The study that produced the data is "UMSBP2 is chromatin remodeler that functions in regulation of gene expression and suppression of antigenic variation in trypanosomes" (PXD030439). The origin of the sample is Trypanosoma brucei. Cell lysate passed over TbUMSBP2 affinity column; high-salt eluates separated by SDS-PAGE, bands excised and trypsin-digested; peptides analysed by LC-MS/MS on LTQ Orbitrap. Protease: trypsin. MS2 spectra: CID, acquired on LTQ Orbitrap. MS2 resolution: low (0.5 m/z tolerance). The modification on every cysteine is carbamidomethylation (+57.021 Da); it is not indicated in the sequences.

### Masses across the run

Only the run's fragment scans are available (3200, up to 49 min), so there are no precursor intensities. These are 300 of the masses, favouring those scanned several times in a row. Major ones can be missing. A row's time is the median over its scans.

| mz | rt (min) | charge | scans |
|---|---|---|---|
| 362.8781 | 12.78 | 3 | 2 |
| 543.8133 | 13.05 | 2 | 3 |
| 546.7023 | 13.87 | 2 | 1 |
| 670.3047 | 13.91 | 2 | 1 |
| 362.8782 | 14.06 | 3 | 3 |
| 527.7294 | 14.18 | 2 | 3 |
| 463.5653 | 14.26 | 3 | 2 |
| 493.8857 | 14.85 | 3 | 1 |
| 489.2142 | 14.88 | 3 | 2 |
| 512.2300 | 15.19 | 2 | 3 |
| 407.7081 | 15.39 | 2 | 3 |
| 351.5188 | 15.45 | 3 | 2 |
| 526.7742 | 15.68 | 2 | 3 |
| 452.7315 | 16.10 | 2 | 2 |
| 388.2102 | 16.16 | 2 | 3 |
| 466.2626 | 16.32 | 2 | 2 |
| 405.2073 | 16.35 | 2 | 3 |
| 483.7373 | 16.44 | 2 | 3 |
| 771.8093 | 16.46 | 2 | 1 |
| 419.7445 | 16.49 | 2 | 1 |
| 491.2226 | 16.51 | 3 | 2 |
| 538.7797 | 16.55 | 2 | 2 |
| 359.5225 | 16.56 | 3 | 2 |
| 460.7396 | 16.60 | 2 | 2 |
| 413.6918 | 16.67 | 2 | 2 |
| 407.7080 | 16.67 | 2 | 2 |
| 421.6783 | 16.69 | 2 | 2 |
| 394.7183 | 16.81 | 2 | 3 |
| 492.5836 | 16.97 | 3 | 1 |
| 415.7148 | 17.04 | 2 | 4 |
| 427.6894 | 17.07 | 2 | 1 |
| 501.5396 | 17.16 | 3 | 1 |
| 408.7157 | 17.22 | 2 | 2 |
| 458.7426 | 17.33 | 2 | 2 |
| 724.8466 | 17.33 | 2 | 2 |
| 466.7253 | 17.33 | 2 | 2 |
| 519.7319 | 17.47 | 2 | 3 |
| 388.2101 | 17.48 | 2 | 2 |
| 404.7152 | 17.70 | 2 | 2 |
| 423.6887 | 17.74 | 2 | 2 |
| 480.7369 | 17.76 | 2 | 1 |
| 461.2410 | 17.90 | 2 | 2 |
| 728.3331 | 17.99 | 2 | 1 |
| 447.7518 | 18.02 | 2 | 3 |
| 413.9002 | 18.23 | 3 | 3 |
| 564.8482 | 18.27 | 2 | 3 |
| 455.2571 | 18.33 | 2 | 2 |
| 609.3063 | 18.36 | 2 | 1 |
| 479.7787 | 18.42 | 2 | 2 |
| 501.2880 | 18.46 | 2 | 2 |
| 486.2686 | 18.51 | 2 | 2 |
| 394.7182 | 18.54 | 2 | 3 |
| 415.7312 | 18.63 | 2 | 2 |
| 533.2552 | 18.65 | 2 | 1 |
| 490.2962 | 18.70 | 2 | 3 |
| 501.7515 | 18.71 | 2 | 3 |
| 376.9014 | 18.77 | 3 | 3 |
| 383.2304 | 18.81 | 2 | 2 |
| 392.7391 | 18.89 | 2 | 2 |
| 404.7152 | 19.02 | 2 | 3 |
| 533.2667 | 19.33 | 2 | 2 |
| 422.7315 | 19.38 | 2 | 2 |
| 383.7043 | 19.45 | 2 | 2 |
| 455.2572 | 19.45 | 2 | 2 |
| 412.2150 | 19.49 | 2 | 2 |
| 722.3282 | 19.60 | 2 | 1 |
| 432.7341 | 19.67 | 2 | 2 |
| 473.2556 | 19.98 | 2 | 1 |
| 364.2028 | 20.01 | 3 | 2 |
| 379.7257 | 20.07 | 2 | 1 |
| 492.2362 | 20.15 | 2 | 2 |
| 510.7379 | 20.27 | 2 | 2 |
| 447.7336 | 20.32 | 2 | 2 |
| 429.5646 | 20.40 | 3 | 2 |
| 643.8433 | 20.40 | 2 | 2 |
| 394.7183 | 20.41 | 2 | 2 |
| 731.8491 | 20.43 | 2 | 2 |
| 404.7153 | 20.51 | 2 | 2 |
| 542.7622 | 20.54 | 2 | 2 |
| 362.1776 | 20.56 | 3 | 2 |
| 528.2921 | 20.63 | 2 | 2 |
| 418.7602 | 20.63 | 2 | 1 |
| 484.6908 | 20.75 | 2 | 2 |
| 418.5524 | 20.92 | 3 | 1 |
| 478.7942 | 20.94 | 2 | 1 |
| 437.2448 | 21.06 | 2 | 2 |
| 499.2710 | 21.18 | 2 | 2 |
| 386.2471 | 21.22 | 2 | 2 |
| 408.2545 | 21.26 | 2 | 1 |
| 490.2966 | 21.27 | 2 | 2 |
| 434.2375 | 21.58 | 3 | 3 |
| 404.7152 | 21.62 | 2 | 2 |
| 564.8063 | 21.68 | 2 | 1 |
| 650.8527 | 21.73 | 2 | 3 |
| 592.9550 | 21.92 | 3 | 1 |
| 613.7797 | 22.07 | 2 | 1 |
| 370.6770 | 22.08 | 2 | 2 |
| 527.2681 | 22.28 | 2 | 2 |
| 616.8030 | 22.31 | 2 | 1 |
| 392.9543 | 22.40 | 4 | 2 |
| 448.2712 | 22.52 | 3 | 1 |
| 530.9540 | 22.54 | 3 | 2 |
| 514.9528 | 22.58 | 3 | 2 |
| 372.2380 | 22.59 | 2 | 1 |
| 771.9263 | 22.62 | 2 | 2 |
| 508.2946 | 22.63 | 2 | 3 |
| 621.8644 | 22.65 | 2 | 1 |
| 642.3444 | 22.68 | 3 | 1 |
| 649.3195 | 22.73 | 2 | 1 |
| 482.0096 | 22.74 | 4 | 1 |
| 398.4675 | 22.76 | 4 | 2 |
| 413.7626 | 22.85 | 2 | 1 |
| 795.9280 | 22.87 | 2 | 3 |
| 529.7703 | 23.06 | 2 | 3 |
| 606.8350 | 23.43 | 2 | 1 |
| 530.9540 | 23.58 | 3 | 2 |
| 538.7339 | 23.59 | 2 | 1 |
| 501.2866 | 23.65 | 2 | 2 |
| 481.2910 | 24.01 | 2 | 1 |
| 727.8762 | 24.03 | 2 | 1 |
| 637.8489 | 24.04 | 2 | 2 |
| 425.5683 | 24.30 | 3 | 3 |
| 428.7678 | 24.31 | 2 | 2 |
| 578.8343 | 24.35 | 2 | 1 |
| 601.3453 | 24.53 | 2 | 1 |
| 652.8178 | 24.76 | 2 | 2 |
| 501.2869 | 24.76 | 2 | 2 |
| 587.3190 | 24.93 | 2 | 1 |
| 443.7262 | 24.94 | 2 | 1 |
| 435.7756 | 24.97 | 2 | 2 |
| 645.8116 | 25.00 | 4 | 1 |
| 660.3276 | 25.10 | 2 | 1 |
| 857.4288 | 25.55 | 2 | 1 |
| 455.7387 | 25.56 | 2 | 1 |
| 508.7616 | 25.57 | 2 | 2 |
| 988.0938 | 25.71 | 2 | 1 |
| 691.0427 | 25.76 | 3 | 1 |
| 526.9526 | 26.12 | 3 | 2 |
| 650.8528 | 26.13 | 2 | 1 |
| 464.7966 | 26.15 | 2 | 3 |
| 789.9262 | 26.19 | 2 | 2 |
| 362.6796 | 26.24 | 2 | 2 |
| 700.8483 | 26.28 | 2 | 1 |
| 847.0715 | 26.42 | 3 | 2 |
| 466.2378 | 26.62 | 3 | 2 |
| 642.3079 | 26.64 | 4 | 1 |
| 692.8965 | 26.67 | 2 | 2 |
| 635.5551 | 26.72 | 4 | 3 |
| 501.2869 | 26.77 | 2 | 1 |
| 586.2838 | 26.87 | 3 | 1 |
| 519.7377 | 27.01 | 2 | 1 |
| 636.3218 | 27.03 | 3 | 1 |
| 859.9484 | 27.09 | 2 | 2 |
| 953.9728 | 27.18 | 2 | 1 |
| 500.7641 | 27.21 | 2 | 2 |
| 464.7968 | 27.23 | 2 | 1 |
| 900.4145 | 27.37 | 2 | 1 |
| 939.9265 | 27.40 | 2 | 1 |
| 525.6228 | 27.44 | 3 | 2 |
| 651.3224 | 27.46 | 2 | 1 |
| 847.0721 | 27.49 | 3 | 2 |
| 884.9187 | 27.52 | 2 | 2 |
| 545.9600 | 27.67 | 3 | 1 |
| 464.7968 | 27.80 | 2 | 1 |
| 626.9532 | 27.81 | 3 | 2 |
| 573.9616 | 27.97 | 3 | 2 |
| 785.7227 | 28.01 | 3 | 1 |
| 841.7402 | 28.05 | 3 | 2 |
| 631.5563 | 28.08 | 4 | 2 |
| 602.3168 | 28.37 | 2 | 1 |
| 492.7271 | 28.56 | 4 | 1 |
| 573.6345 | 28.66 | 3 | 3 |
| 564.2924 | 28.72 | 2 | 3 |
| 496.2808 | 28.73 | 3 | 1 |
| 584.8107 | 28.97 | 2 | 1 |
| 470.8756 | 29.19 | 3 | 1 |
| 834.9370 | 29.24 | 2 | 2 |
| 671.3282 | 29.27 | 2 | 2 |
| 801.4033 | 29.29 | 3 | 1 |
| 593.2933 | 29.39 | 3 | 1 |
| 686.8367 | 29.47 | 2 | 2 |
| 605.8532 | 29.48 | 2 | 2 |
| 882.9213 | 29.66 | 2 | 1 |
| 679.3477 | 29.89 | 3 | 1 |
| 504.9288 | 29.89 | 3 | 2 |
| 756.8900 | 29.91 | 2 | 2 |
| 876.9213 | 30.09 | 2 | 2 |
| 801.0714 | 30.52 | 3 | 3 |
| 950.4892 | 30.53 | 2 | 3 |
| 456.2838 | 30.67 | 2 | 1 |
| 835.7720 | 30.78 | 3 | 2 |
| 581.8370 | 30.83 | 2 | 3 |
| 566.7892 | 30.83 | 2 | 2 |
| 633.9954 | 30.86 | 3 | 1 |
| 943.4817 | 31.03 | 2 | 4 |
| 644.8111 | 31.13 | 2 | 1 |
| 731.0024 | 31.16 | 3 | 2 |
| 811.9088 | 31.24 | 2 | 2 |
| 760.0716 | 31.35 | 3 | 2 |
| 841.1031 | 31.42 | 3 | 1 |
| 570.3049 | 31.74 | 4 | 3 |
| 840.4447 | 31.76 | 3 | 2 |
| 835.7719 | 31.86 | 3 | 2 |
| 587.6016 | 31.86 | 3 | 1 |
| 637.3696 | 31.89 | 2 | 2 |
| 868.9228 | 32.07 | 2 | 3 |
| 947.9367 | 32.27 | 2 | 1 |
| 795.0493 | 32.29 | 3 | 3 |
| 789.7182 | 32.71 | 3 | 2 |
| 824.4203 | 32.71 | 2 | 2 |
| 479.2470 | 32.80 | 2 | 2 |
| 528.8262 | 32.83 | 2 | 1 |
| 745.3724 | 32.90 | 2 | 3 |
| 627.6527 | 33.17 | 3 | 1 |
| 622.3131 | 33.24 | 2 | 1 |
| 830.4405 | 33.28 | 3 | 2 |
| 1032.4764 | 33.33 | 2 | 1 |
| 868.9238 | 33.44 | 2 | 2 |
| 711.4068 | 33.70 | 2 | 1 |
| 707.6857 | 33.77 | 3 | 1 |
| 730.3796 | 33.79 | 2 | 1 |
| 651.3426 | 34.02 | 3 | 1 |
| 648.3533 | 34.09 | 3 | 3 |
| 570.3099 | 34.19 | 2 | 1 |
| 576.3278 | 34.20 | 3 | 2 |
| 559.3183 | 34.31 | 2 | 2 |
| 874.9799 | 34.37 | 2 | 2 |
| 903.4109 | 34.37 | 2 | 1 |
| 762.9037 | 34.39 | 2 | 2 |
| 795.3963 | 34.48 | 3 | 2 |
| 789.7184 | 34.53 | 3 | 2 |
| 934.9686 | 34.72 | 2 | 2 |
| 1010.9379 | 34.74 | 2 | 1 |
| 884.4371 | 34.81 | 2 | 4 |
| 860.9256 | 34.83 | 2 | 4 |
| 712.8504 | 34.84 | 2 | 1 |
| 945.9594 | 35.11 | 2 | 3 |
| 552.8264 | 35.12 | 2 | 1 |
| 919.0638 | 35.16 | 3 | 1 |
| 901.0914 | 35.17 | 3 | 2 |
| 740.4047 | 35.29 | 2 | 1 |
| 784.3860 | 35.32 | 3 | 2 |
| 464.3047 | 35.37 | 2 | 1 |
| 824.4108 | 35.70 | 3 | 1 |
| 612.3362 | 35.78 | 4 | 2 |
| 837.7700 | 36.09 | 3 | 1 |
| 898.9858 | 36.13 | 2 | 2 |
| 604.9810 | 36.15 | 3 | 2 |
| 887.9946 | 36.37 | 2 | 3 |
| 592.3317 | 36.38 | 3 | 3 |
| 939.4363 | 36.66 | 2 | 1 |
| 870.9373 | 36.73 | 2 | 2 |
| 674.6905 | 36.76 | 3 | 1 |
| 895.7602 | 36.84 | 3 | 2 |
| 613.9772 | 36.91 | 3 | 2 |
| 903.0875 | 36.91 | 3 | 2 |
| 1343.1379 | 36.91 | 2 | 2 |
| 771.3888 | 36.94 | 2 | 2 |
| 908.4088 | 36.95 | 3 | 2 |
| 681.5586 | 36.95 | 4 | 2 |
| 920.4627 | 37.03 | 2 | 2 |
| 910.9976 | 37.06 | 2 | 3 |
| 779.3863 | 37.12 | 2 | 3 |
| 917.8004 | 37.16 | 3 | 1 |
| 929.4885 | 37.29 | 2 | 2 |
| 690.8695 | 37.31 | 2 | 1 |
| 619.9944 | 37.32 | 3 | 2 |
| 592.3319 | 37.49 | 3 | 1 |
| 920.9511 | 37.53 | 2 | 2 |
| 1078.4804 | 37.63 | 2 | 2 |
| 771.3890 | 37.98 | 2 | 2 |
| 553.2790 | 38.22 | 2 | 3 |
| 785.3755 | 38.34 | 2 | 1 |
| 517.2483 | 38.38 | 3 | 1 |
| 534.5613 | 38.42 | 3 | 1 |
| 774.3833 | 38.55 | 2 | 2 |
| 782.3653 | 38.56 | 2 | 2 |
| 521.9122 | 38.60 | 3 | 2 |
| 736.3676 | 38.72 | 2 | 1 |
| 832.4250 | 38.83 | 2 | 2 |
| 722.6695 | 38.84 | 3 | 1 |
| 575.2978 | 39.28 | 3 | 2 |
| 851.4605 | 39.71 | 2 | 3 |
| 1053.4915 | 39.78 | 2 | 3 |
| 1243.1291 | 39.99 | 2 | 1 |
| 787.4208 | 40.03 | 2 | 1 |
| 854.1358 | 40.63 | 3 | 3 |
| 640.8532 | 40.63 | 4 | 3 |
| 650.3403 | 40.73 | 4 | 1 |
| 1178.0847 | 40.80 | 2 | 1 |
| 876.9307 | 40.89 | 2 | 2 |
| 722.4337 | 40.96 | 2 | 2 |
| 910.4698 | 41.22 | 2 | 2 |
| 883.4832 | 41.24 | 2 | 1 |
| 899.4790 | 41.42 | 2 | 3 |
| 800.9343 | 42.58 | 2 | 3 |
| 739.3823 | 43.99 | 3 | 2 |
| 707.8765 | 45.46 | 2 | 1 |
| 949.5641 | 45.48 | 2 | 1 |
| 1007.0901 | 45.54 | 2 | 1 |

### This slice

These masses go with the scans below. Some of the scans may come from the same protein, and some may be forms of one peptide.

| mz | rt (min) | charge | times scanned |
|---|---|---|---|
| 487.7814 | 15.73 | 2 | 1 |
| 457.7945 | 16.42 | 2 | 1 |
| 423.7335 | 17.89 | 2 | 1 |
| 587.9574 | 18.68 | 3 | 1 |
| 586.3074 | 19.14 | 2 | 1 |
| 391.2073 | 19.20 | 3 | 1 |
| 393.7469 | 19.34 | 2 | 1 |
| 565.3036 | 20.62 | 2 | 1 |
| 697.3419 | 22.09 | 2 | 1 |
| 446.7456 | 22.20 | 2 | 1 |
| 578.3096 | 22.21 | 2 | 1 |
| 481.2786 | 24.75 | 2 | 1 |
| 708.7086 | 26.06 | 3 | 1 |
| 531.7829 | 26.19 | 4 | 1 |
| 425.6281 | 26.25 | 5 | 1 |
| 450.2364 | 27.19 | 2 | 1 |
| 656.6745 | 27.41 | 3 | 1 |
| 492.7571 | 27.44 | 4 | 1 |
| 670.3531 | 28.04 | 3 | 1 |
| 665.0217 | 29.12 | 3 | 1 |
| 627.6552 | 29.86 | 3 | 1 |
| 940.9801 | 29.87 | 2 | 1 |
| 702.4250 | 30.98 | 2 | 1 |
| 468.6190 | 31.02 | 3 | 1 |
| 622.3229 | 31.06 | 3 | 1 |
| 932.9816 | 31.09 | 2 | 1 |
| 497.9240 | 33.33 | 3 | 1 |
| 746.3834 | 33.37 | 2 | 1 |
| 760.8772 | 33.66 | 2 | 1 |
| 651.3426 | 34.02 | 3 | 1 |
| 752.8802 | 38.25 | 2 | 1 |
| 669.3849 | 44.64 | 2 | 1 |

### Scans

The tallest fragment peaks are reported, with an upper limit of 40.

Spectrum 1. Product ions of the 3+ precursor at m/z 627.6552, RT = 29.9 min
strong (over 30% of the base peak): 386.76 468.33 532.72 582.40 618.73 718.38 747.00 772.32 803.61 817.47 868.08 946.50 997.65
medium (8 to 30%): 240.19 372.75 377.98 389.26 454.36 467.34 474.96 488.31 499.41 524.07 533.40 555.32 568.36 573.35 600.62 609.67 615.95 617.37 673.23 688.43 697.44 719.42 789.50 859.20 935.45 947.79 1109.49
Assignments:
* 389.26 = y3 +IEK
* 488.31 = y4 +V
* 617.37 = y5 +E
* 718.38 = y6 +T
* 817.47 = y7 +V
* 946.50 = y8 +E
* 1109.49 = y9 +Y
* 555.32 = y9^2
* 789.50 = y14^2
* 673.23 = b6
* 772.32 = b7 +V
* 386.76 = b7^2
* 935.45 = b8 +Y
* 468.33 = b8^2
* 532.72 = b9^2 +E
* 582.40 = b10^2 +V
* 697.44 = b12^2 +TE
* 747.00 = b13^2 +V
* 803.61 = b14^2 +I
* 868.08 = b15^2 +E
* 688.43 = b12-H2O^2
* 719.42 = y6 isotope
Assignment: M(+15.99)RPGTNVYEVTEVIEK, probability 99%

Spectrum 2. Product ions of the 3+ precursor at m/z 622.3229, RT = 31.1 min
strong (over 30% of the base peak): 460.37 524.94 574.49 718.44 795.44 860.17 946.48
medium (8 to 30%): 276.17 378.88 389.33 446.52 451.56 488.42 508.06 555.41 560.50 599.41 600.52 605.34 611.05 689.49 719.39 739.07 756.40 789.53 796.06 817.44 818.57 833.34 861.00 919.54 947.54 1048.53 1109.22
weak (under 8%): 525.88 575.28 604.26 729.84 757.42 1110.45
Relative to scan 1, the neutral mass is about 16.00 Da lighter. The peaks in common include that scan's y3, y4, y6, y7, y8, y9^2 and y14^2. Shifted by that mass, divided by the ion's charge: scan 1's b7 to 756.40, b7^2 to 378.88, b8 to 919.54, b8^2 to 460.37, b9^2 to 524.94.
Assignments:
* 276.17 = y2 +EK
* 389.33 = y3 +I
* 488.42 = y4 +V
* 718.44 = y6 +TE
* 817.44 = y7 +V
* 946.48 = y8 +E
* 555.41 = y9^2 +Y
* 789.53 = y14^2
* 756.40 = b7
* 378.88 = b7^2
* 919.54 = b8 +Y
* 460.37 = b8^2
* 1048.53 = b9 +E
* 524.94 = b9^2
* 574.49 = b10^2 +V
* 689.49 = b12^2 +TE
* 739.07 = b13^2 +V
* 795.44 = b14^2 +I
* 860.17 = b15^2 +E
* 599.41 = y5-H2O
* 729.84 = b13-H2O^2
* 719.39 = y6 isotope
* 757.42 = b7 isotope
* 818.57 = y7 isotope
* 947.54 = y8 isotope
Assignment: MRPGTNVYEVTEVIEK, probability 99%

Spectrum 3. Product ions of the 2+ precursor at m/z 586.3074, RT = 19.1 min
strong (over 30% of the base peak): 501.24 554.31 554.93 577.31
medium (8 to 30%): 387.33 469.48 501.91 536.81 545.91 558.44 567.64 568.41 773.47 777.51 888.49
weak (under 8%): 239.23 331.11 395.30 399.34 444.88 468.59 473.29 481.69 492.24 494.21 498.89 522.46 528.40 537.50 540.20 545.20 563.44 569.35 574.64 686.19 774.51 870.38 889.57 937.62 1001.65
Assignments:
* 395.30 = y3 +TM(+15.99)K
* 558.44 = y4 +Y
* 773.47 = y6 +SK
* 387.33 = y6^2
* 888.49 = y7 +D
* 444.88 = y7^2
* 1001.65 = y8 +L
* 501.24 = y8^2
* 536.81 = y9^2 +A
* 399.34 = b4
* 777.51 = b7 +SKY
* 577.31 = precursor-H2O^2
* 774.51 = y6 isotope
* 889.57 = y7 isotope
Assignment: VALDSKYTM(+15.99)K, probability 99%

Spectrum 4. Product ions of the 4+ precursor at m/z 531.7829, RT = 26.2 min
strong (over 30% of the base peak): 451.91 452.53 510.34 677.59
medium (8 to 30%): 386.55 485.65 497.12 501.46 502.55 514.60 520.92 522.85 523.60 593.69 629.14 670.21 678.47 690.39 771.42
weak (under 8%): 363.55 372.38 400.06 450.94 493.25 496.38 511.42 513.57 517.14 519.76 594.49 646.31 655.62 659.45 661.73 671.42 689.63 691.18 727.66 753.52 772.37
Assignments:
* 593.69 = y10^2
* 629.14 = y11^2 +A
* 677.59 = y12^2 +P
* 451.91 = y12^3
* 670.21 = b7
* 771.42 = b8 +T
* 386.55 = b8^2
* 772.37 = b8 isotope
Assignment: AAAHYGVTPAEGVLSHM(+15.99)LKR, probability 90%

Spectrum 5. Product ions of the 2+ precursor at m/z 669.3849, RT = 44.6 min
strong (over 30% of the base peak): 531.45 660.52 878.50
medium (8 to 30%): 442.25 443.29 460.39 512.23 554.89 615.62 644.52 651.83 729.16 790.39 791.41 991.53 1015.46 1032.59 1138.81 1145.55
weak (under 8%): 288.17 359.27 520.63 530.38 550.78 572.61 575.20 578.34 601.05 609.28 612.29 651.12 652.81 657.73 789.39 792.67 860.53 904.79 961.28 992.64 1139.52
Assignments:
* 288.17 = y2 +IR
* 359.27 = y3 +A
* 531.45 = y5 +AT
* 644.52 = y6 +L
* 791.41 = y7 +F
* 878.50 = y8 +S
* 991.53 = y9 +L
* 1138.81 = y10 +F
* 442.25 = b4-H2O
* 530.38 = b5-NH3
* 789.39 = b7-H2O
* 790.39 = b7-NH3
* 1032.59 = b10-H2O
* 1145.55 = b11-H2O
* 460.39 = y4 or b4
* 660.52 = precursor-H2O^2
* 992.64 = y9 isotope
Assignment: QAFLSFLATAIR, probability 99%

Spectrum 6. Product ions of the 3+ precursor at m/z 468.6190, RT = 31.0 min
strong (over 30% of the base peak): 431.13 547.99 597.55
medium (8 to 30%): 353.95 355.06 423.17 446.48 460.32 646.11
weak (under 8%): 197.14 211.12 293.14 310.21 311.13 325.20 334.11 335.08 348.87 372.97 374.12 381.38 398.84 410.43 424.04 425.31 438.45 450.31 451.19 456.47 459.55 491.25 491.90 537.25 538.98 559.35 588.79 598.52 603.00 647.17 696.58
Assignments:
* 460.32 = y4
* 559.35 = y5 +V
* 348.87 = y6^2 +H
* 491.25 = y9^2 +SVV
* 547.99 = y10^2 +L
* 597.55 = y11^2 +V
* 646.11 = y12^2 +P
* 431.13 = y12^3
* 211.12 = b2 +LP
* 423.17 = b4 or b8^2
Assignment: LPVLSVVHVSPTR, probability 99%

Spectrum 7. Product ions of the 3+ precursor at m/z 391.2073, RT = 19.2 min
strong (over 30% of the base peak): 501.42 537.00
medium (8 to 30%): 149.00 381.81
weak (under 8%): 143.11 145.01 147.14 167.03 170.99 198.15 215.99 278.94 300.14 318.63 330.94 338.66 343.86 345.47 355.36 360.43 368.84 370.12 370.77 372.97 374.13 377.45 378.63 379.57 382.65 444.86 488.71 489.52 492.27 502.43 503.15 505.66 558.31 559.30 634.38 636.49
The same neutral mass as scan 3, in a different charge state and at about the same time. Recurring here: scan 3's y4, y7^2, y8^2 and y9^2.
Assignments:
* 558.31 = y4
* 343.86 = y5^2 +K
* 444.86 = y7^2 +DS
* 501.42 = y8^2 +L
* 537.00 = y9^2 +A
* 170.99 = b2 +VA
* 143.11 = a2
* 559.30 = y4 isotope
Assignment: VALDSKYTM(+15.99)K, probability 99%

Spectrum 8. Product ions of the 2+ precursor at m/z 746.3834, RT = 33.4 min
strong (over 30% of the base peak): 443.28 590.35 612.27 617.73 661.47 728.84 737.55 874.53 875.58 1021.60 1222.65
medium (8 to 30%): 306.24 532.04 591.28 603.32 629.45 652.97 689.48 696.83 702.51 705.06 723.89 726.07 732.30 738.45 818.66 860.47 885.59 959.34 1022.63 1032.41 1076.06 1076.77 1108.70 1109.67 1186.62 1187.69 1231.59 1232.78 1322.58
Assignments:
* 306.24 = y2 +MR
* 443.28 = y3 +H
* 590.35 = y4 +F
* 689.48 = y5 +V
* 874.53 = y7 +GQ
* 1021.60 = y8 +F
* 1108.70 = y9 +S
* 1222.65 = y10 +N
* 612.27 = y10^2
* 661.47 = y11^2 +V
* 696.83 = y12^2 +A
* 1186.62 = b11
* 885.59 = b9-NH3
* 737.55 = precursor-H2O^2
* 591.28 = y4 isotope
* 875.58 = y7 isotope
* 1022.63 = y8 isotope
Assignment: VAVNSFGQVFHMR, probability 99%

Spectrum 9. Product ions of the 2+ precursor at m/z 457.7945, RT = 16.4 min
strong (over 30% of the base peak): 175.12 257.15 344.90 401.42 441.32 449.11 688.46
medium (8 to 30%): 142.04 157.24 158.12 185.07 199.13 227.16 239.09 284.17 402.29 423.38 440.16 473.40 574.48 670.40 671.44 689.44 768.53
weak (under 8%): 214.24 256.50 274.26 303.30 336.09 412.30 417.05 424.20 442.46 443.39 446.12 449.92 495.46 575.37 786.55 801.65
Assignments:
* 303.30 = y2 +RK
* 402.29 = y3 +V
* 473.40 = y4 +A
* 574.48 = y5 +T
* 688.46 = y6 +N
* 344.90 = y6^2
* 801.65 = y7 +L
* 401.42 = y7^2
* 227.16 = b2 +IL
* 768.53 = b7
* 670.40 = y6-H2O
* 671.44 = y6-NH3
* 495.46 = b5-H2O
* 199.13 = a2
* 449.11 = precursor-H2O^2
* 575.37 = y5 isotope
* 689.44 = y6 isotope
Assignment: ILNTAVRK, probability 99%

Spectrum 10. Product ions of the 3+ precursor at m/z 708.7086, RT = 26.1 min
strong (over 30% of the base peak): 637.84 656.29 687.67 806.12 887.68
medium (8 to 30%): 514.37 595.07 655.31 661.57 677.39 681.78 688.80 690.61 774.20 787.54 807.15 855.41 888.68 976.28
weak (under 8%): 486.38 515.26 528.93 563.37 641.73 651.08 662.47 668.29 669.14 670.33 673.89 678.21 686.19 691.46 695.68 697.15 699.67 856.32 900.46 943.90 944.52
Assignments:
* 787.54 = y6
* 900.46 = y7 +L
* 528.93 = y9^2 +GV
* 677.39 = y12^2 +PAE
* 806.12 = y15^2 +GVT
* 887.68 = y16^2 +Y
* 637.84 = y17^3 +H
* 661.57 = y18^3 +A
* 514.37 = b5
Assignment: AAAHYGVTPAEGVLSHM(+15.99)LKR, probability 90%

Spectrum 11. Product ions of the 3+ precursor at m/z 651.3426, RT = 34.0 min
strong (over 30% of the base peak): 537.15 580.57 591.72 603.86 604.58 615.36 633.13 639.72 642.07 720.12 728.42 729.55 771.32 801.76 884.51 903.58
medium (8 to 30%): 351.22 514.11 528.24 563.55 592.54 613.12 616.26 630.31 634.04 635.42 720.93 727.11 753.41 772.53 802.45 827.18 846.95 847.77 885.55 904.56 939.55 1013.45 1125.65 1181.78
Against scan 10, this peptide measures about 172.10 Da lighter. The peaks in common include that scan's b5. Shifted by that mass, divided by the ion's charge: scan 10's y6 to 615.36 (y5 here), y7 to 728.42 (y6 here), y12^2 to 591.72 (y11^2 here), y15^2 to 720.12 (y14^2 here), y16^2 to 801.76 (y15^2 here).
Assignments:
* 528.24 = y4
* 615.36 = y5 +S
* 728.42 = y6 +L
* 884.51 = y8 +GV
* 1013.45 = y9 +E
* 1181.78 = y11 +PA
* 591.72 = y11^2
* 642.07 = y12^2 +T
* 720.12 = y14^2 +GV
* 801.76 = y15^2 +Y
* 580.57 = y16^3 +H
* 351.22 = b4
* 514.11 = b5 +Y
* 771.32 = b8 +GVT
* 939.55 = b10 +PA
* 1125.65 = b12 +EG
* 563.55 = b12^2
* 613.12 = b13^2 +V
* 846.95 = b17^2
* 903.58 = b18^2 +L
* 753.41 = b8-H2O
* 603.86 = b13-H2O^2 or y17^3
* 729.55 = y6 isotope
* 885.55 = y8 isotope
Assignment: AAAHYGVTPAEGVLSHMLK, probability 99%

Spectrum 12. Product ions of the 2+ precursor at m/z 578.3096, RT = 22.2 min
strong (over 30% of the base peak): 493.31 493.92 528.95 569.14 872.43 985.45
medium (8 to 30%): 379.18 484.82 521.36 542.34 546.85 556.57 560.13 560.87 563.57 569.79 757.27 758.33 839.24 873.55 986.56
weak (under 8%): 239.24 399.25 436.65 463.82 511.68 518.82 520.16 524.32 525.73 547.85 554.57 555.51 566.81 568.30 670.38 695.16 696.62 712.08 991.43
Against scan 7, this peptide measures about 16.00 Da lighter. Moved by the same mass, divided by the ion's charge: scan 7's y4 to 542.34, y7^2 to 436.65, y8^2 to 493.31, y9^2 to 528.95.
Assignments:
* 379.18 = y3 +TMK
* 542.34 = y4 +Y
* 670.38 = y5 +K
* 757.27 = y6 +S
* 872.43 = y7 +D
* 436.65 = y7^2
* 985.45 = y8 +L
* 493.31 = y8^2
* 528.95 = y9^2 +A
* 399.25 = b4
* 524.32 = y4-H2O
* 991.43 = b9-H2O
* 569.14 = precursor-H2O^2
* 873.55 = y7 isotope
* 986.56 = y8 isotope
Assignment: VALDSKYTMK, probability 99%

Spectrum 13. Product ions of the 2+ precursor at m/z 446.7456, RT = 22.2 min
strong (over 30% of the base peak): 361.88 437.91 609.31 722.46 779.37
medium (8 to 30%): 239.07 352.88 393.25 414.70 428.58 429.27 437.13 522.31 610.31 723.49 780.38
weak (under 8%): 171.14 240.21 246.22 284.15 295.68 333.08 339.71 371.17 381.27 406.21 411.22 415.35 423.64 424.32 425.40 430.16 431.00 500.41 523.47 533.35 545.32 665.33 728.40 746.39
Assignments:
* 246.22 = y2 +VK
* 393.25 = y3 +M(+15.99)
* 522.31 = y4 +E
* 609.31 = y5 +S
* 722.46 = y6 +L
* 361.88 = y6^2
* 779.37 = y7 +G
* 171.14 = b2 +LG
* 284.15 = b3 +L
* 371.17 = b4 +S
* 500.41 = b5 +E
* 746.39 = b7 +M(+15.99)V
* 352.88 = y6-H2O^2
* 728.40 = b7-H2O
* 437.91 = precursor-H2O^2
* 523.47 = y4 isotope
* 610.31 = y5 isotope
* 723.49 = y6 isotope
* 780.38 = y7 isotope
Assignment: LGLSEM(+15.99)VK, probability 99%

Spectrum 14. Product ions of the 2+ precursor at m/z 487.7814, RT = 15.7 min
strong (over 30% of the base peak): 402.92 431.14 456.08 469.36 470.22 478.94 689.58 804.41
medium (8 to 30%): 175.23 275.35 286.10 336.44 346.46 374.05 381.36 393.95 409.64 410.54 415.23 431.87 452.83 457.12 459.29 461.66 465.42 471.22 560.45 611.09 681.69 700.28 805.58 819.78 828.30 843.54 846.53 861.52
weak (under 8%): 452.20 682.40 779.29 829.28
Assignments:
* 275.35 = y2 +KK
* 459.29 = y4 +IA
* 560.45 = y5 +T
* 689.58 = y6 +E
* 804.41 = y7 +D
* 402.92 = y7^2
* 861.52 = y8 +G
* 431.14 = y8^2
* 286.10 = b3 +LGD
* 415.23 = b4 +E
* 700.28 = b7 +TIA
* 682.40 = b7-H2O
* 478.94 = precursor-H2O^2
* 805.58 = y7 isotope
Assignment: LGDETIAKK, probability 99%

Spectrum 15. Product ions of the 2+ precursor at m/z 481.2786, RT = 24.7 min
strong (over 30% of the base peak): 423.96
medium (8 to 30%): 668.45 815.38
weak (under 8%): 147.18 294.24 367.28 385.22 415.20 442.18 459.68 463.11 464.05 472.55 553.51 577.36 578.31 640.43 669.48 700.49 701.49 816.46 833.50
Assignments:
* 147.18 = y1 +K
* 294.24 = y2 +F
* 577.36 = y5 +PSV
* 423.96 = y7^2 +LR
* 385.22 = b3 +DLR
* 668.45 = b6 +PSV
* 815.38 = b7 +F
* 367.28 = b3-H2O
* 472.55 = precursor-H2O^2
* 578.31 = y5 isotope
* 669.48 = b6 isotope
* 816.46 = b7 isotope
Assignment: DLRPSVFK, probability 99%

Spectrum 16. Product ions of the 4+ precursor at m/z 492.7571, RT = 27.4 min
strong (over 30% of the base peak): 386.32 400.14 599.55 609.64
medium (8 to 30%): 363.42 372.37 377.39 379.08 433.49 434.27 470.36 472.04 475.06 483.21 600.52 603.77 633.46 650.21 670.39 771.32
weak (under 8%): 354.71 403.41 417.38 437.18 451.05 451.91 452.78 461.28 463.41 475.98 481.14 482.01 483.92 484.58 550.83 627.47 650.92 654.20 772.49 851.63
Relative to scan 11, this peptide measures about 15.99 Da heavier. Shared peaks include that scan's b8. Moved by the same mass, divided by the ion's charge: that scan's y11^2 to 599.55, y12^2 to 650.21.
Assignments:
* 550.83 = y10^2
* 599.55 = y11^2 +P
* 400.14 = y11^3
* 650.21 = y12^2 +T
* 609.64 = y17^3
* 670.39 = b7
* 771.32 = b8 +T
* 386.32 = b8^2
* 470.36 = b10^2 +PA
* 772.49 = b8 isotope
Assignment: AAAHYGVTPAEGVLSHM(+15.99)LK, probability 90%

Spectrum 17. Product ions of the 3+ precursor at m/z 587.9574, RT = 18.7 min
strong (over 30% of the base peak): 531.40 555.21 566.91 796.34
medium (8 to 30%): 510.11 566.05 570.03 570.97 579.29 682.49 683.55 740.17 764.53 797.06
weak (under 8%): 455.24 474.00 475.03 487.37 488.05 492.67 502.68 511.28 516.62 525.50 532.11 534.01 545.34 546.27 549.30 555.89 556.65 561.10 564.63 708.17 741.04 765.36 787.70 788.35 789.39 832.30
Against scan 3, the neutral mass is about 590.25 Da heavier. Shifted by that mass, divided by the ion's charge: scan 3's y6^2 to 682.49 (y11^2 here), y7^2 to 740.17 (y12^2 here), y8^2 to 796.34 (y13^2 here).
Assignments:
* 682.49 = y11^2
* 740.17 = y12^2 +D
* 796.34 = y13^2 +L
* 531.40 = y13^3
* 555.21 = y14^3 +A
Assignment: VALDSKYTM(+15.99)KM(+15.99)ESAR, probability 90%

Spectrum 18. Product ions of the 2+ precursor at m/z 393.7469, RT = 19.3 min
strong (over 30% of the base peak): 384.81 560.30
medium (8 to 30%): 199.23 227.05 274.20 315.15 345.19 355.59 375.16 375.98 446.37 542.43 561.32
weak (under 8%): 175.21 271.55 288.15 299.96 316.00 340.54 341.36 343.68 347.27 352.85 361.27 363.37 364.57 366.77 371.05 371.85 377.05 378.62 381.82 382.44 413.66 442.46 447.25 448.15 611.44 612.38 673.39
Relative to scan 9, this peptide measures about 128.10 Da lighter. Recurring here: that scan's b2. Moved by the same mass: that scan's y2 to 175.21 (y1 here), y3 to 274.20 (y2 here), y4 to 345.19 (y3 here), y5 to 446.37 (y4 here), y6 to 560.30 (y5 here).
Assignments:
* 175.21 = y1 +R
* 274.20 = y2 +V
* 345.19 = y3 +A
* 446.37 = y4 +T
* 560.30 = y5 +N
* 673.39 = y6 +L
* 227.05 = b2 +IL
* 341.36 = b3 +N
* 442.46 = b4 +T
* 612.38 = b6 +AV
* 542.43 = y5-H2O
* 199.23 = a2
* 384.81 = precursor-H2O^2
* 447.25 = y4 isotope
* 561.32 = y5 isotope
Assignment: ILNTAVR, probability 99%

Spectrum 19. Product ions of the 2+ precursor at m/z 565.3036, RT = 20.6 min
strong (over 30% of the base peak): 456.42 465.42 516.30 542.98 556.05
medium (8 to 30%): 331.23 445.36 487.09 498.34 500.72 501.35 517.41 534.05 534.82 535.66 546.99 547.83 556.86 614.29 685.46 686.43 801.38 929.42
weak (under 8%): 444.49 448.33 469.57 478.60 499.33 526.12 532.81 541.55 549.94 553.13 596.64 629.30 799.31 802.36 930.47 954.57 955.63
Assignments:
* 331.23 = y3 +GVR
* 445.36 = y4 +N
* 516.30 = y5 +A
* 629.30 = y6 +I
* 686.43 = y7 +G
* 801.38 = y8 +D
* 929.42 = y9 +Q
* 465.42 = y9^2
* 501.35 = b5
* 614.29 = b6 +I
* 685.46 = b7 +A
* 799.31 = b8 +N
* 955.63 = b10 +GV
* 456.42 = y9-H2O^2
* 556.05 = precursor-H2O^2
* 517.41 = y5 isotope
* 802.36 = y8 isotope
* 930.47 = y9 isotope
Assignment: TVQDGIANGVR, probability 99%

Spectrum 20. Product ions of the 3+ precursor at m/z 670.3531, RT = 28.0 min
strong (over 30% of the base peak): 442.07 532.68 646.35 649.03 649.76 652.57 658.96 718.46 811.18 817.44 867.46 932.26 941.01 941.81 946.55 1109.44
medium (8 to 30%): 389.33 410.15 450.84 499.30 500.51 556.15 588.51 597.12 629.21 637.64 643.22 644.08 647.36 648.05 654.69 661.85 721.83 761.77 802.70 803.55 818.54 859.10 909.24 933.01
Relative to scan 1, the neutral mass is about 128.09 Da heavier. Shared peaks include that scan's y3, y6, y7, y8 and y9. Moved by the same mass, divided by the ion's charge: that scan's b7^2 to 450.84 (b8^2 here), b8^2 to 532.68 (b9^2 here), b9^2 to 597.12 (b10^2 here), b10^2 to 646.35 (b11^2 here), b12^2 to 761.77 (b13^2 here).
Assignments:
* 389.33 = y3 +IEK
* 718.46 = y6 +TEV
* 817.44 = y7 +V
* 946.55 = y8 +E
* 1109.44 = y9 +Y
* 661.85 = y11^2 +NV
* 941.01 = y16^2
* 450.84 = b8^2
* 532.68 = b9^2 +Y
* 597.12 = b10^2 +E
* 646.35 = b11^2 +V
* 761.77 = b13^2 +TE
* 811.18 = b14^2 +V
* 932.26 = b16^2 +IE
* 867.46 = y15^2 or b15^2
* 818.54 = y7 isotope
Assignment: KM(+15.99)RPGTNVYEVTEVIEK, probability 95%

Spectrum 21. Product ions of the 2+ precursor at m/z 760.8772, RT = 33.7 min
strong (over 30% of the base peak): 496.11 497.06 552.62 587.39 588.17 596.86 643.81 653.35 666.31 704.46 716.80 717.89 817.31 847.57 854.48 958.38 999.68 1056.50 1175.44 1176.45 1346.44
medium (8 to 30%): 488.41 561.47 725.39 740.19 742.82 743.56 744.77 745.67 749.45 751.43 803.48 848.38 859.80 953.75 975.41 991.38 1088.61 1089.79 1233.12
Assignments:
* 488.41 = y4
* 704.46 = y6 +SE
* 803.48 = y7 +V
* 999.68 = y9 +PV
* 1056.50 = y10 +G
* 666.31 = y12^2 +QF
* 817.31 = b7
* 1346.44 = b12
Assignment: (+42.01)-M(+15.99)QFGPVVSEAEIR, probability 99%

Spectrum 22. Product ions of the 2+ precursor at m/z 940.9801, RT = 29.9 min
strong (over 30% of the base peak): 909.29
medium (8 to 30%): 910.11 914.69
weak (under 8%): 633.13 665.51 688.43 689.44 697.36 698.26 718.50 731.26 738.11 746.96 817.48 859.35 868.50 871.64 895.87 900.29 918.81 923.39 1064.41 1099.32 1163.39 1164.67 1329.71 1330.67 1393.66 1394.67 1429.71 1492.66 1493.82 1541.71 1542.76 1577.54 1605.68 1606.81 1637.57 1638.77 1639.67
Same neutral mass as scan 1, in a different charge state and at about the same time. Shared peaks include scan 1's b12^2, y6 and y7.
Assignments:
* 718.50 = y6
* 817.48 = y7 +V
* 1064.41 = b9
* 1163.39 = b10 +V
* 1393.66 = b12 +TE
* 697.36 = b12^2
* 1492.66 = b13 +V
* 1605.68 = b14 +I
* 1394.67 = b12 isotope
* 1493.82 = b13 isotope
* 1606.81 = b14 isotope
Assignment: M(+15.99)RPGTNVYEVTEVIEK, probability 90%

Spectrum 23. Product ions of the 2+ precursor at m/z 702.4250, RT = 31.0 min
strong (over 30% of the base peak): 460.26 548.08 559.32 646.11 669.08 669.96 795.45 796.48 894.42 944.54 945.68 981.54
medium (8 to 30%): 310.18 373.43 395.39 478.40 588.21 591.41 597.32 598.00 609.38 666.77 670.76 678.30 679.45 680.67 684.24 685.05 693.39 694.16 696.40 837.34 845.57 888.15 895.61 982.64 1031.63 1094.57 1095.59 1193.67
Same neutral mass as scan 6, at another charge and at about the same time. Recurring here: that scan's y4, y5, y10^2, y11^2 and y12^2.
Assignments:
* 460.26 = y4
* 559.32 = y5 +V
* 696.40 = y6 +H
* 795.45 = y7 +V
* 894.42 = y8 +V
* 981.54 = y9 +S
* 1094.57 = y10 +L
* 548.08 = y10^2
* 1193.67 = y11 +V
* 597.32 = y11^2
* 646.11 = y12^2 +P
* 310.18 = b3 +LPV
* 609.38 = b6 +LSV
* 845.57 = b8 +VH
* 944.54 = b9 +V
* 1031.63 = b10 +S
* 678.30 = y6-H2O
* 591.41 = b6-H2O
* 395.39 = a4
* 693.39 = precursor-H2O^2
* 796.48 = y7 isotope
* 895.61 = y8 isotope
* 945.68 = b9 isotope
* 982.64 = y9 isotope
* 1095.59 = y10 isotope
Assignment: LPVLSVVHVSPTR, probability 99%

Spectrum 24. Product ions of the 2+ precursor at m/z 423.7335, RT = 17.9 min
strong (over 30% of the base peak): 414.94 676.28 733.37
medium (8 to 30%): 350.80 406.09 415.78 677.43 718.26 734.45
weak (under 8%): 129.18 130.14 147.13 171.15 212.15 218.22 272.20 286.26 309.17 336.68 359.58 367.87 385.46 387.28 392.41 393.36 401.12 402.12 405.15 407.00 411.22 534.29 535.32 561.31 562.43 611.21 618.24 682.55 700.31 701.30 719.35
Against scan 14, the neutral mass is about 128.10 Da lighter. Recurring here: scan 14's b3 and b7. Moved by the same mass: scan 14's y2 to 147.13 (y1 here), y6 to 561.31 (y5 here), y7 to 676.28 (y6 here), y8 to 733.37 (y7 here).
Assignments:
* 147.13 = y1 +K
* 218.22 = y2 +A
* 561.31 = y5 +ETI
* 676.28 = y6 +D
* 733.37 = y7 +G
* 171.15 = b2 +LG
* 286.26 = b3 +D
* 700.31 = b7
* 611.21 = b6-H2O
* 414.94 = precursor-H2O^2
* 562.43 = y5 isotope
* 677.43 = y6 isotope
* 701.30 = b7 isotope
* 734.45 = y7 isotope
Assignment: LGDETIAK, probability 99%

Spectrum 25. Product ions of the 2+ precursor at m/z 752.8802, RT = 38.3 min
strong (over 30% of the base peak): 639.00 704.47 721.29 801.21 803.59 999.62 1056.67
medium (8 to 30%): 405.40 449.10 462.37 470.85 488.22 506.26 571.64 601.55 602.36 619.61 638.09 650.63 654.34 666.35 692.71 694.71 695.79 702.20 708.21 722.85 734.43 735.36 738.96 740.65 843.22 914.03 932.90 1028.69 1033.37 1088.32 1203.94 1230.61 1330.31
Against scan 21, this peptide measures about 15.99 Da lighter. Shared peaks include that scan's y6, y7, y9, y10 and y12^2. Moved by the same mass: that scan's b7 to 801.21.
Assignments:
* 704.47 = y6
* 803.59 = y7 +V
* 999.62 = y9 +PV
* 1056.67 = y10 +G
* 1203.94 = y11 +F
* 602.36 = y11^2
* 666.35 = y12^2 +Q
* 449.10 = b3 +(+42.01)-MQF
* 506.26 = b4 +G
* 702.20 = b6 +PV
* 801.21 = b7 +V
* 488.22 = y4 or b4-H2O
Assignment: (+42.01)-MQFGPVVSEAEIR, probability 99%

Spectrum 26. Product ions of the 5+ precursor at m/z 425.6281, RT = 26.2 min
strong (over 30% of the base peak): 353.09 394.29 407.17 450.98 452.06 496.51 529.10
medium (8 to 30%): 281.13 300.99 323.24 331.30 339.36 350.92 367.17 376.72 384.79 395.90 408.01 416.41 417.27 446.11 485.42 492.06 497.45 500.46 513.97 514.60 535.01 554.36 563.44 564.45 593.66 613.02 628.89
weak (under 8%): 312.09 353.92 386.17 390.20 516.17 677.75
The same neutral mass as scan 4, at another charge and at about the same time. Shared peaks include scan 4's b8^2, y10^2, y11^2, y12^2 and y12^3.
Assignments:
* 416.41 = y3 +LKR
* 394.29 = y6^2 +SHM(+15.99)
* 450.98 = y7^2 +L
* 529.10 = y9^2 +GV
* 593.66 = y10^2 +E
* 628.89 = y11^2 +A
* 677.75 = y12^2 +P
* 452.06 = y12^3
* 386.17 = b8^2
* 535.01 = b11^2 +PAE
* 613.02 = b13^2 +GV
* 563.44 = y4 or b12^2
Assignment: AAAHYGVTPAEGVLSHM(+15.99)LKR, probability 99%

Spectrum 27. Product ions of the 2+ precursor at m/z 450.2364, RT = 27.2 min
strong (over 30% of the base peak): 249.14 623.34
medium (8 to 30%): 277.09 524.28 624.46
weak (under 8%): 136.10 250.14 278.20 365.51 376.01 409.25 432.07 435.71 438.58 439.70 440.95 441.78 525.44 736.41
Assignments:
* 409.25 = y3 +SFR
* 524.28 = y4 +D
* 623.34 = y5 +V
* 277.09 = b2 +YI
* 249.14 = a2
* 525.44 = y4 isotope
* 624.46 = y5 isotope
Assignment: YIVDSFR, probability 99%

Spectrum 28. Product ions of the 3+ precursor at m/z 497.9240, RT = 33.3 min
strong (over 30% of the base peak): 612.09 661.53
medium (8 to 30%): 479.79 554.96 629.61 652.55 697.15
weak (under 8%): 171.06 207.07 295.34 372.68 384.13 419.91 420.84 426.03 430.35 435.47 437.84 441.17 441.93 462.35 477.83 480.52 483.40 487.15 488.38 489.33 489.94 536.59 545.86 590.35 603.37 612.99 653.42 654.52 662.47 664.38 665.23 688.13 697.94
The same neutral mass as scan 8, at another charge and at about the same time. The peaks in common include scan 8's y10^2, y11^2 and y12^2.
Assignments:
* 437.84 = y7^2
* 554.96 = y9^2 +SF
* 612.09 = y10^2 +N
* 661.53 = y11^2 +V
* 697.15 = y12^2 +A
* 171.06 = b2 +VA
* 384.13 = b4 +VN
* 652.55 = y11-H2O^2
Assignment: VAVNSFGQVFHMR, probability 99%

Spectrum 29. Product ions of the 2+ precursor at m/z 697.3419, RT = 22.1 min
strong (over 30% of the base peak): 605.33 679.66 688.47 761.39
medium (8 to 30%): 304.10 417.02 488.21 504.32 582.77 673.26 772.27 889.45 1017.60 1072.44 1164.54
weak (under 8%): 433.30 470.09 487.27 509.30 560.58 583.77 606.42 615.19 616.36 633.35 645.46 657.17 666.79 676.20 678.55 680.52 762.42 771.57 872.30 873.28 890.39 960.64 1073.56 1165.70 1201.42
Assignments:
* 304.10 = y2 +ER
* 433.30 = y3 +E
* 504.32 = y4 +A
* 605.33 = y5 +T
* 761.39 = y7 +GV
* 889.45 = y8 +Q
* 960.64 = y9 +A
* 1017.60 = y10 +G
* 509.30 = y10^2
* 1164.54 = y11 +F
* 582.77 = y11^2
* 633.35 = b6
* 417.02 = b4-NH3
* 488.21 = b5-NH3
* 615.19 = b6-H2O
* 616.36 = b6-NH3
* 673.26 = b7-NH3
* 771.57 = b8-H2O
* 772.27 = b8-NH3
* 873.28 = b9-NH3
* 1072.44 = b11-H2O
* 1201.42 = b12-H2O
* 688.47 = precursor-H2O^2
* 606.42 = y5 isotope
* 762.42 = y7 isotope
* 1165.70 = y11 isotope
Assignment: QTFGAQGVTAEER, probability 99%

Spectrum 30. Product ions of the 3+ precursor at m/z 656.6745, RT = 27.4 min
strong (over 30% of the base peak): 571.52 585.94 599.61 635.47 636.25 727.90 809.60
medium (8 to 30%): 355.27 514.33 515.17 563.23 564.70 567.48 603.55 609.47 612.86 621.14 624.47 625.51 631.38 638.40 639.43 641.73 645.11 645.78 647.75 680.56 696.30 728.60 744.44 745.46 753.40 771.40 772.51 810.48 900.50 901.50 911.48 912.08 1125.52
Same neutral mass as scan 16, in a different charge state and at about the same time. Shared peaks include scan 16's b8, y11^2 and y17^3.
Assignments:
* 631.38 = y5
* 744.44 = y6 +L
* 900.50 = y8 +GV
* 599.61 = y11^2 +PAE
* 727.90 = y14^2 +GVT
* 809.60 = y15^2 +Y
* 585.94 = y16^3 +H
* 609.47 = y17^3 +A
* 514.33 = b5
* 771.40 = b8 +GVT
* 1125.52 = b12
* 563.23 = b12^2
* 612.86 = b13^2 +V
* 911.48 = b18^2
* 753.40 = b8-H2O
* 745.46 = y6 isotope
Assignment: AAAHYGVTPAEGVLSHM(+15.99)LK, probability 99%

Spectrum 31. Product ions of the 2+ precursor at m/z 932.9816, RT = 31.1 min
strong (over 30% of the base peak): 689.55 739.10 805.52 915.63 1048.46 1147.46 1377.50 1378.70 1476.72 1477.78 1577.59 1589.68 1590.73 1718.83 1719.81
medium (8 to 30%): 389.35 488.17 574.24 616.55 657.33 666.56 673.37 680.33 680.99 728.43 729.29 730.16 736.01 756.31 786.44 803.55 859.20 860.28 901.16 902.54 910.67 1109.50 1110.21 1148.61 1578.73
Same neutral mass as scan 2, at another charge and at about the same time. Shared peaks include scan 2's b7, b9, b10^2, b12^2, y3 and y4.
Assignments:
* 389.35 = y3 +IEK
* 488.17 = y4 +V
* 1109.50 = y9
* 1577.59 = y14
* 657.33 = b6
* 756.31 = b7 +V
* 1048.46 = b9 +YE
* 1147.46 = b10 +V
* 574.24 = b10^2
* 1377.50 = b12 +TE
* 689.55 = b12^2
* 1476.72 = b13 +V
* 1589.68 = b14 +I
* 1718.83 = b15 +E
* 902.54 = b8-NH3
* 728.43 = a7
* 739.10 = b13^2 or b7-NH3
* 1148.61 = b10 isotope
* 1378.70 = b12 isotope
* 1477.78 = b13 isotope
* 1578.73 = y14 isotope
* 1590.73 = b14 isotope
* 1719.81 = b15 isotope
Assignment: MRPGTNVYEVTEVIEK, probability 99%

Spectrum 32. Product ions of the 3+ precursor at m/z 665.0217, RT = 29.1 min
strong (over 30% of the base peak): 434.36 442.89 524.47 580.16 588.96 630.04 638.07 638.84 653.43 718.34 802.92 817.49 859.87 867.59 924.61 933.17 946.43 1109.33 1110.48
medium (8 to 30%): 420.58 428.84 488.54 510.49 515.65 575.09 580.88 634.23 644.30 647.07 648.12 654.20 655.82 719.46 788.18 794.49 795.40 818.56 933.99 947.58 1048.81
Compared with scan 20, the neutral mass is about 15.99 Da lighter. Shared peaks include scan 20's y6, y7, y8 and y9. Shifted by that mass, divided by the ion's charge: scan 20's b8^2 to 442.89, b9^2 to 524.47, b10^2 to 588.96, b11^2 to 638.07, b14^2 to 802.92.
Assignments:
* 718.34 = y6
* 817.49 = y7 +V
* 946.43 = y8 +E
* 1109.33 = y9 +Y
* 867.59 = y15^2
* 933.17 = y16^2 +M
* 442.89 = b8^2
* 524.47 = b9^2 +Y
* 588.96 = b10^2 +E
* 638.07 = b11^2 +V
* 802.92 = b14^2 +TEV
* 859.87 = b15^2 +I
* 719.46 = y6 isotope
* 818.56 = y7 isotope
* 947.58 = y8 isotope
Assignment: KMRPGTNVYEVTEVIEK, probability 99%

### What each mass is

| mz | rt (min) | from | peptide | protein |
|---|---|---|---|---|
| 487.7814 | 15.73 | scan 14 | LGDETIAKK | Aminopeptidase, putative (Q387N9) |
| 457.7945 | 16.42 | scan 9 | ILNTAVRK | Aminopeptidase, putative (Q387N9) |
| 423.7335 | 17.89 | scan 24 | LGDETIAK | Aminopeptidase, putative (Q387N9) |
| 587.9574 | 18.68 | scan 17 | VALDSKYTM(+15.99)KM(+15.99)ESAR | Aminopeptidase, putative (Q387N9) |
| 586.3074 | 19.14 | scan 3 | VALDSKYTM(+15.99)K | Aminopeptidase, putative (Q387N9) |
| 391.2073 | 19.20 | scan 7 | VALDSKYTM(+15.99)K | Aminopeptidase, putative (Q387N9) |
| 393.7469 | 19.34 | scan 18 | ILNTAVR | Aminopeptidase, putative (Q387N9) |
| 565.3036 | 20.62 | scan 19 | TVQDGIANGVR | TbEAP1 |
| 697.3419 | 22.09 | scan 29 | QTFGAQGVTAEER | TbEAP1 |
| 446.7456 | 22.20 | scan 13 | LGLSEM(+15.99)VK | Aminopeptidase, putative (Q387N9) |
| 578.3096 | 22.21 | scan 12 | VALDSKYTMK | Aminopeptidase, putative (Q387N9) |
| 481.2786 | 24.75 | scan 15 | DLRPSVFK | Aminopeptidase, putative (Q387N9) |
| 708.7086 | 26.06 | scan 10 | AAAHYGVTPAEGVLSHM(+15.99)LKR | Aminopeptidase, putative (Q387N9) |
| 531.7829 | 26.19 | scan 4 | AAAHYGVTPAEGVLSHM(+15.99)LKR | Aminopeptidase, putative (Q387N9) |
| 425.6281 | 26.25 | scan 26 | AAAHYGVTPAEGVLSHM(+15.99)LKR | Aminopeptidase, putative (Q387N9) |
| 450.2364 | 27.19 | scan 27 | YIVDSFR | Aminopeptidase, putative (Q387N9) |
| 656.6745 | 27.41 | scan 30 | AAAHYGVTPAEGVLSHM(+15.99)LK | Aminopeptidase, putative (Q387N9) |
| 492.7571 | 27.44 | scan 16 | AAAHYGVTPAEGVLSHM(+15.99)LK | Aminopeptidase, putative (Q387N9) |
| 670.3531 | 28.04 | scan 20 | KM(+15.99)RPGTNVYEVTEVIEK | Aminopeptidase, putative (Q387N9) |
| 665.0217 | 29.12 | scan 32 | KMRPGTNVYEVTEVIEK | Aminopeptidase, putative (Q387N9) |
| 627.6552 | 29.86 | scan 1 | M(+15.99)RPGTNVYEVTEVIEK | Aminopeptidase, putative (Q387N9) |
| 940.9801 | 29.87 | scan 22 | M(+15.99)RPGTNVYEVTEVIEK | Aminopeptidase, putative (Q387N9) |
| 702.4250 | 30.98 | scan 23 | LPVLSVVHVSPTR | TbEAP1 |
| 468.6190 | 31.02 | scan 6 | LPVLSVVHVSPTR | TbEAP1 |
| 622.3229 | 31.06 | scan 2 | MRPGTNVYEVTEVIEK | Aminopeptidase, putative (Q387N9) |
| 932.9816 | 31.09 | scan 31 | MRPGTNVYEVTEVIEK | Aminopeptidase, putative (Q387N9) |
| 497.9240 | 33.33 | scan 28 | VAVNSFGQVFHMR | TbEAP1 |
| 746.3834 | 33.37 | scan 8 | VAVNSFGQVFHMR | TbEAP1 |
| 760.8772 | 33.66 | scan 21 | (+42.01)-M(+15.99)QFGPVVSEAEIR | TbEAP1 |
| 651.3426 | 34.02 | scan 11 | AAAHYGVTPAEGVLSHMLK | Aminopeptidase, putative (Q387N9) |
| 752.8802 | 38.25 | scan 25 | (+42.01)-MQFGPVVSEAEIR | TbEAP1 |
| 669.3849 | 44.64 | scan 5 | QAFLSFLATAIR | TbEAP1 |

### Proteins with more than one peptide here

- Scans 1, 2, 3, 4, 7, 9, 10, 11, 12, 13, 14, 15, 16, 17, 18, 20, 22, 24, 26, 27, 30, 31 and 32: 13 peptides of Aminopeptidase, putative (Tb10.61.1870, Q387N9). These scans cover residues 69-77, 166-216, 256-278 and 305-312 of its 382 residues.
- Scans 5, 6, 8, 19, 21, 23, 25, 28 and 29: 6 peptides of RNasePH-like protein exosome-associated protein 1 Rrp42 homologue (TbEAP1, Q4GYW4). These scans cover residues 1-24, 112-136, 262-274 and 294-306 of its 397 residues.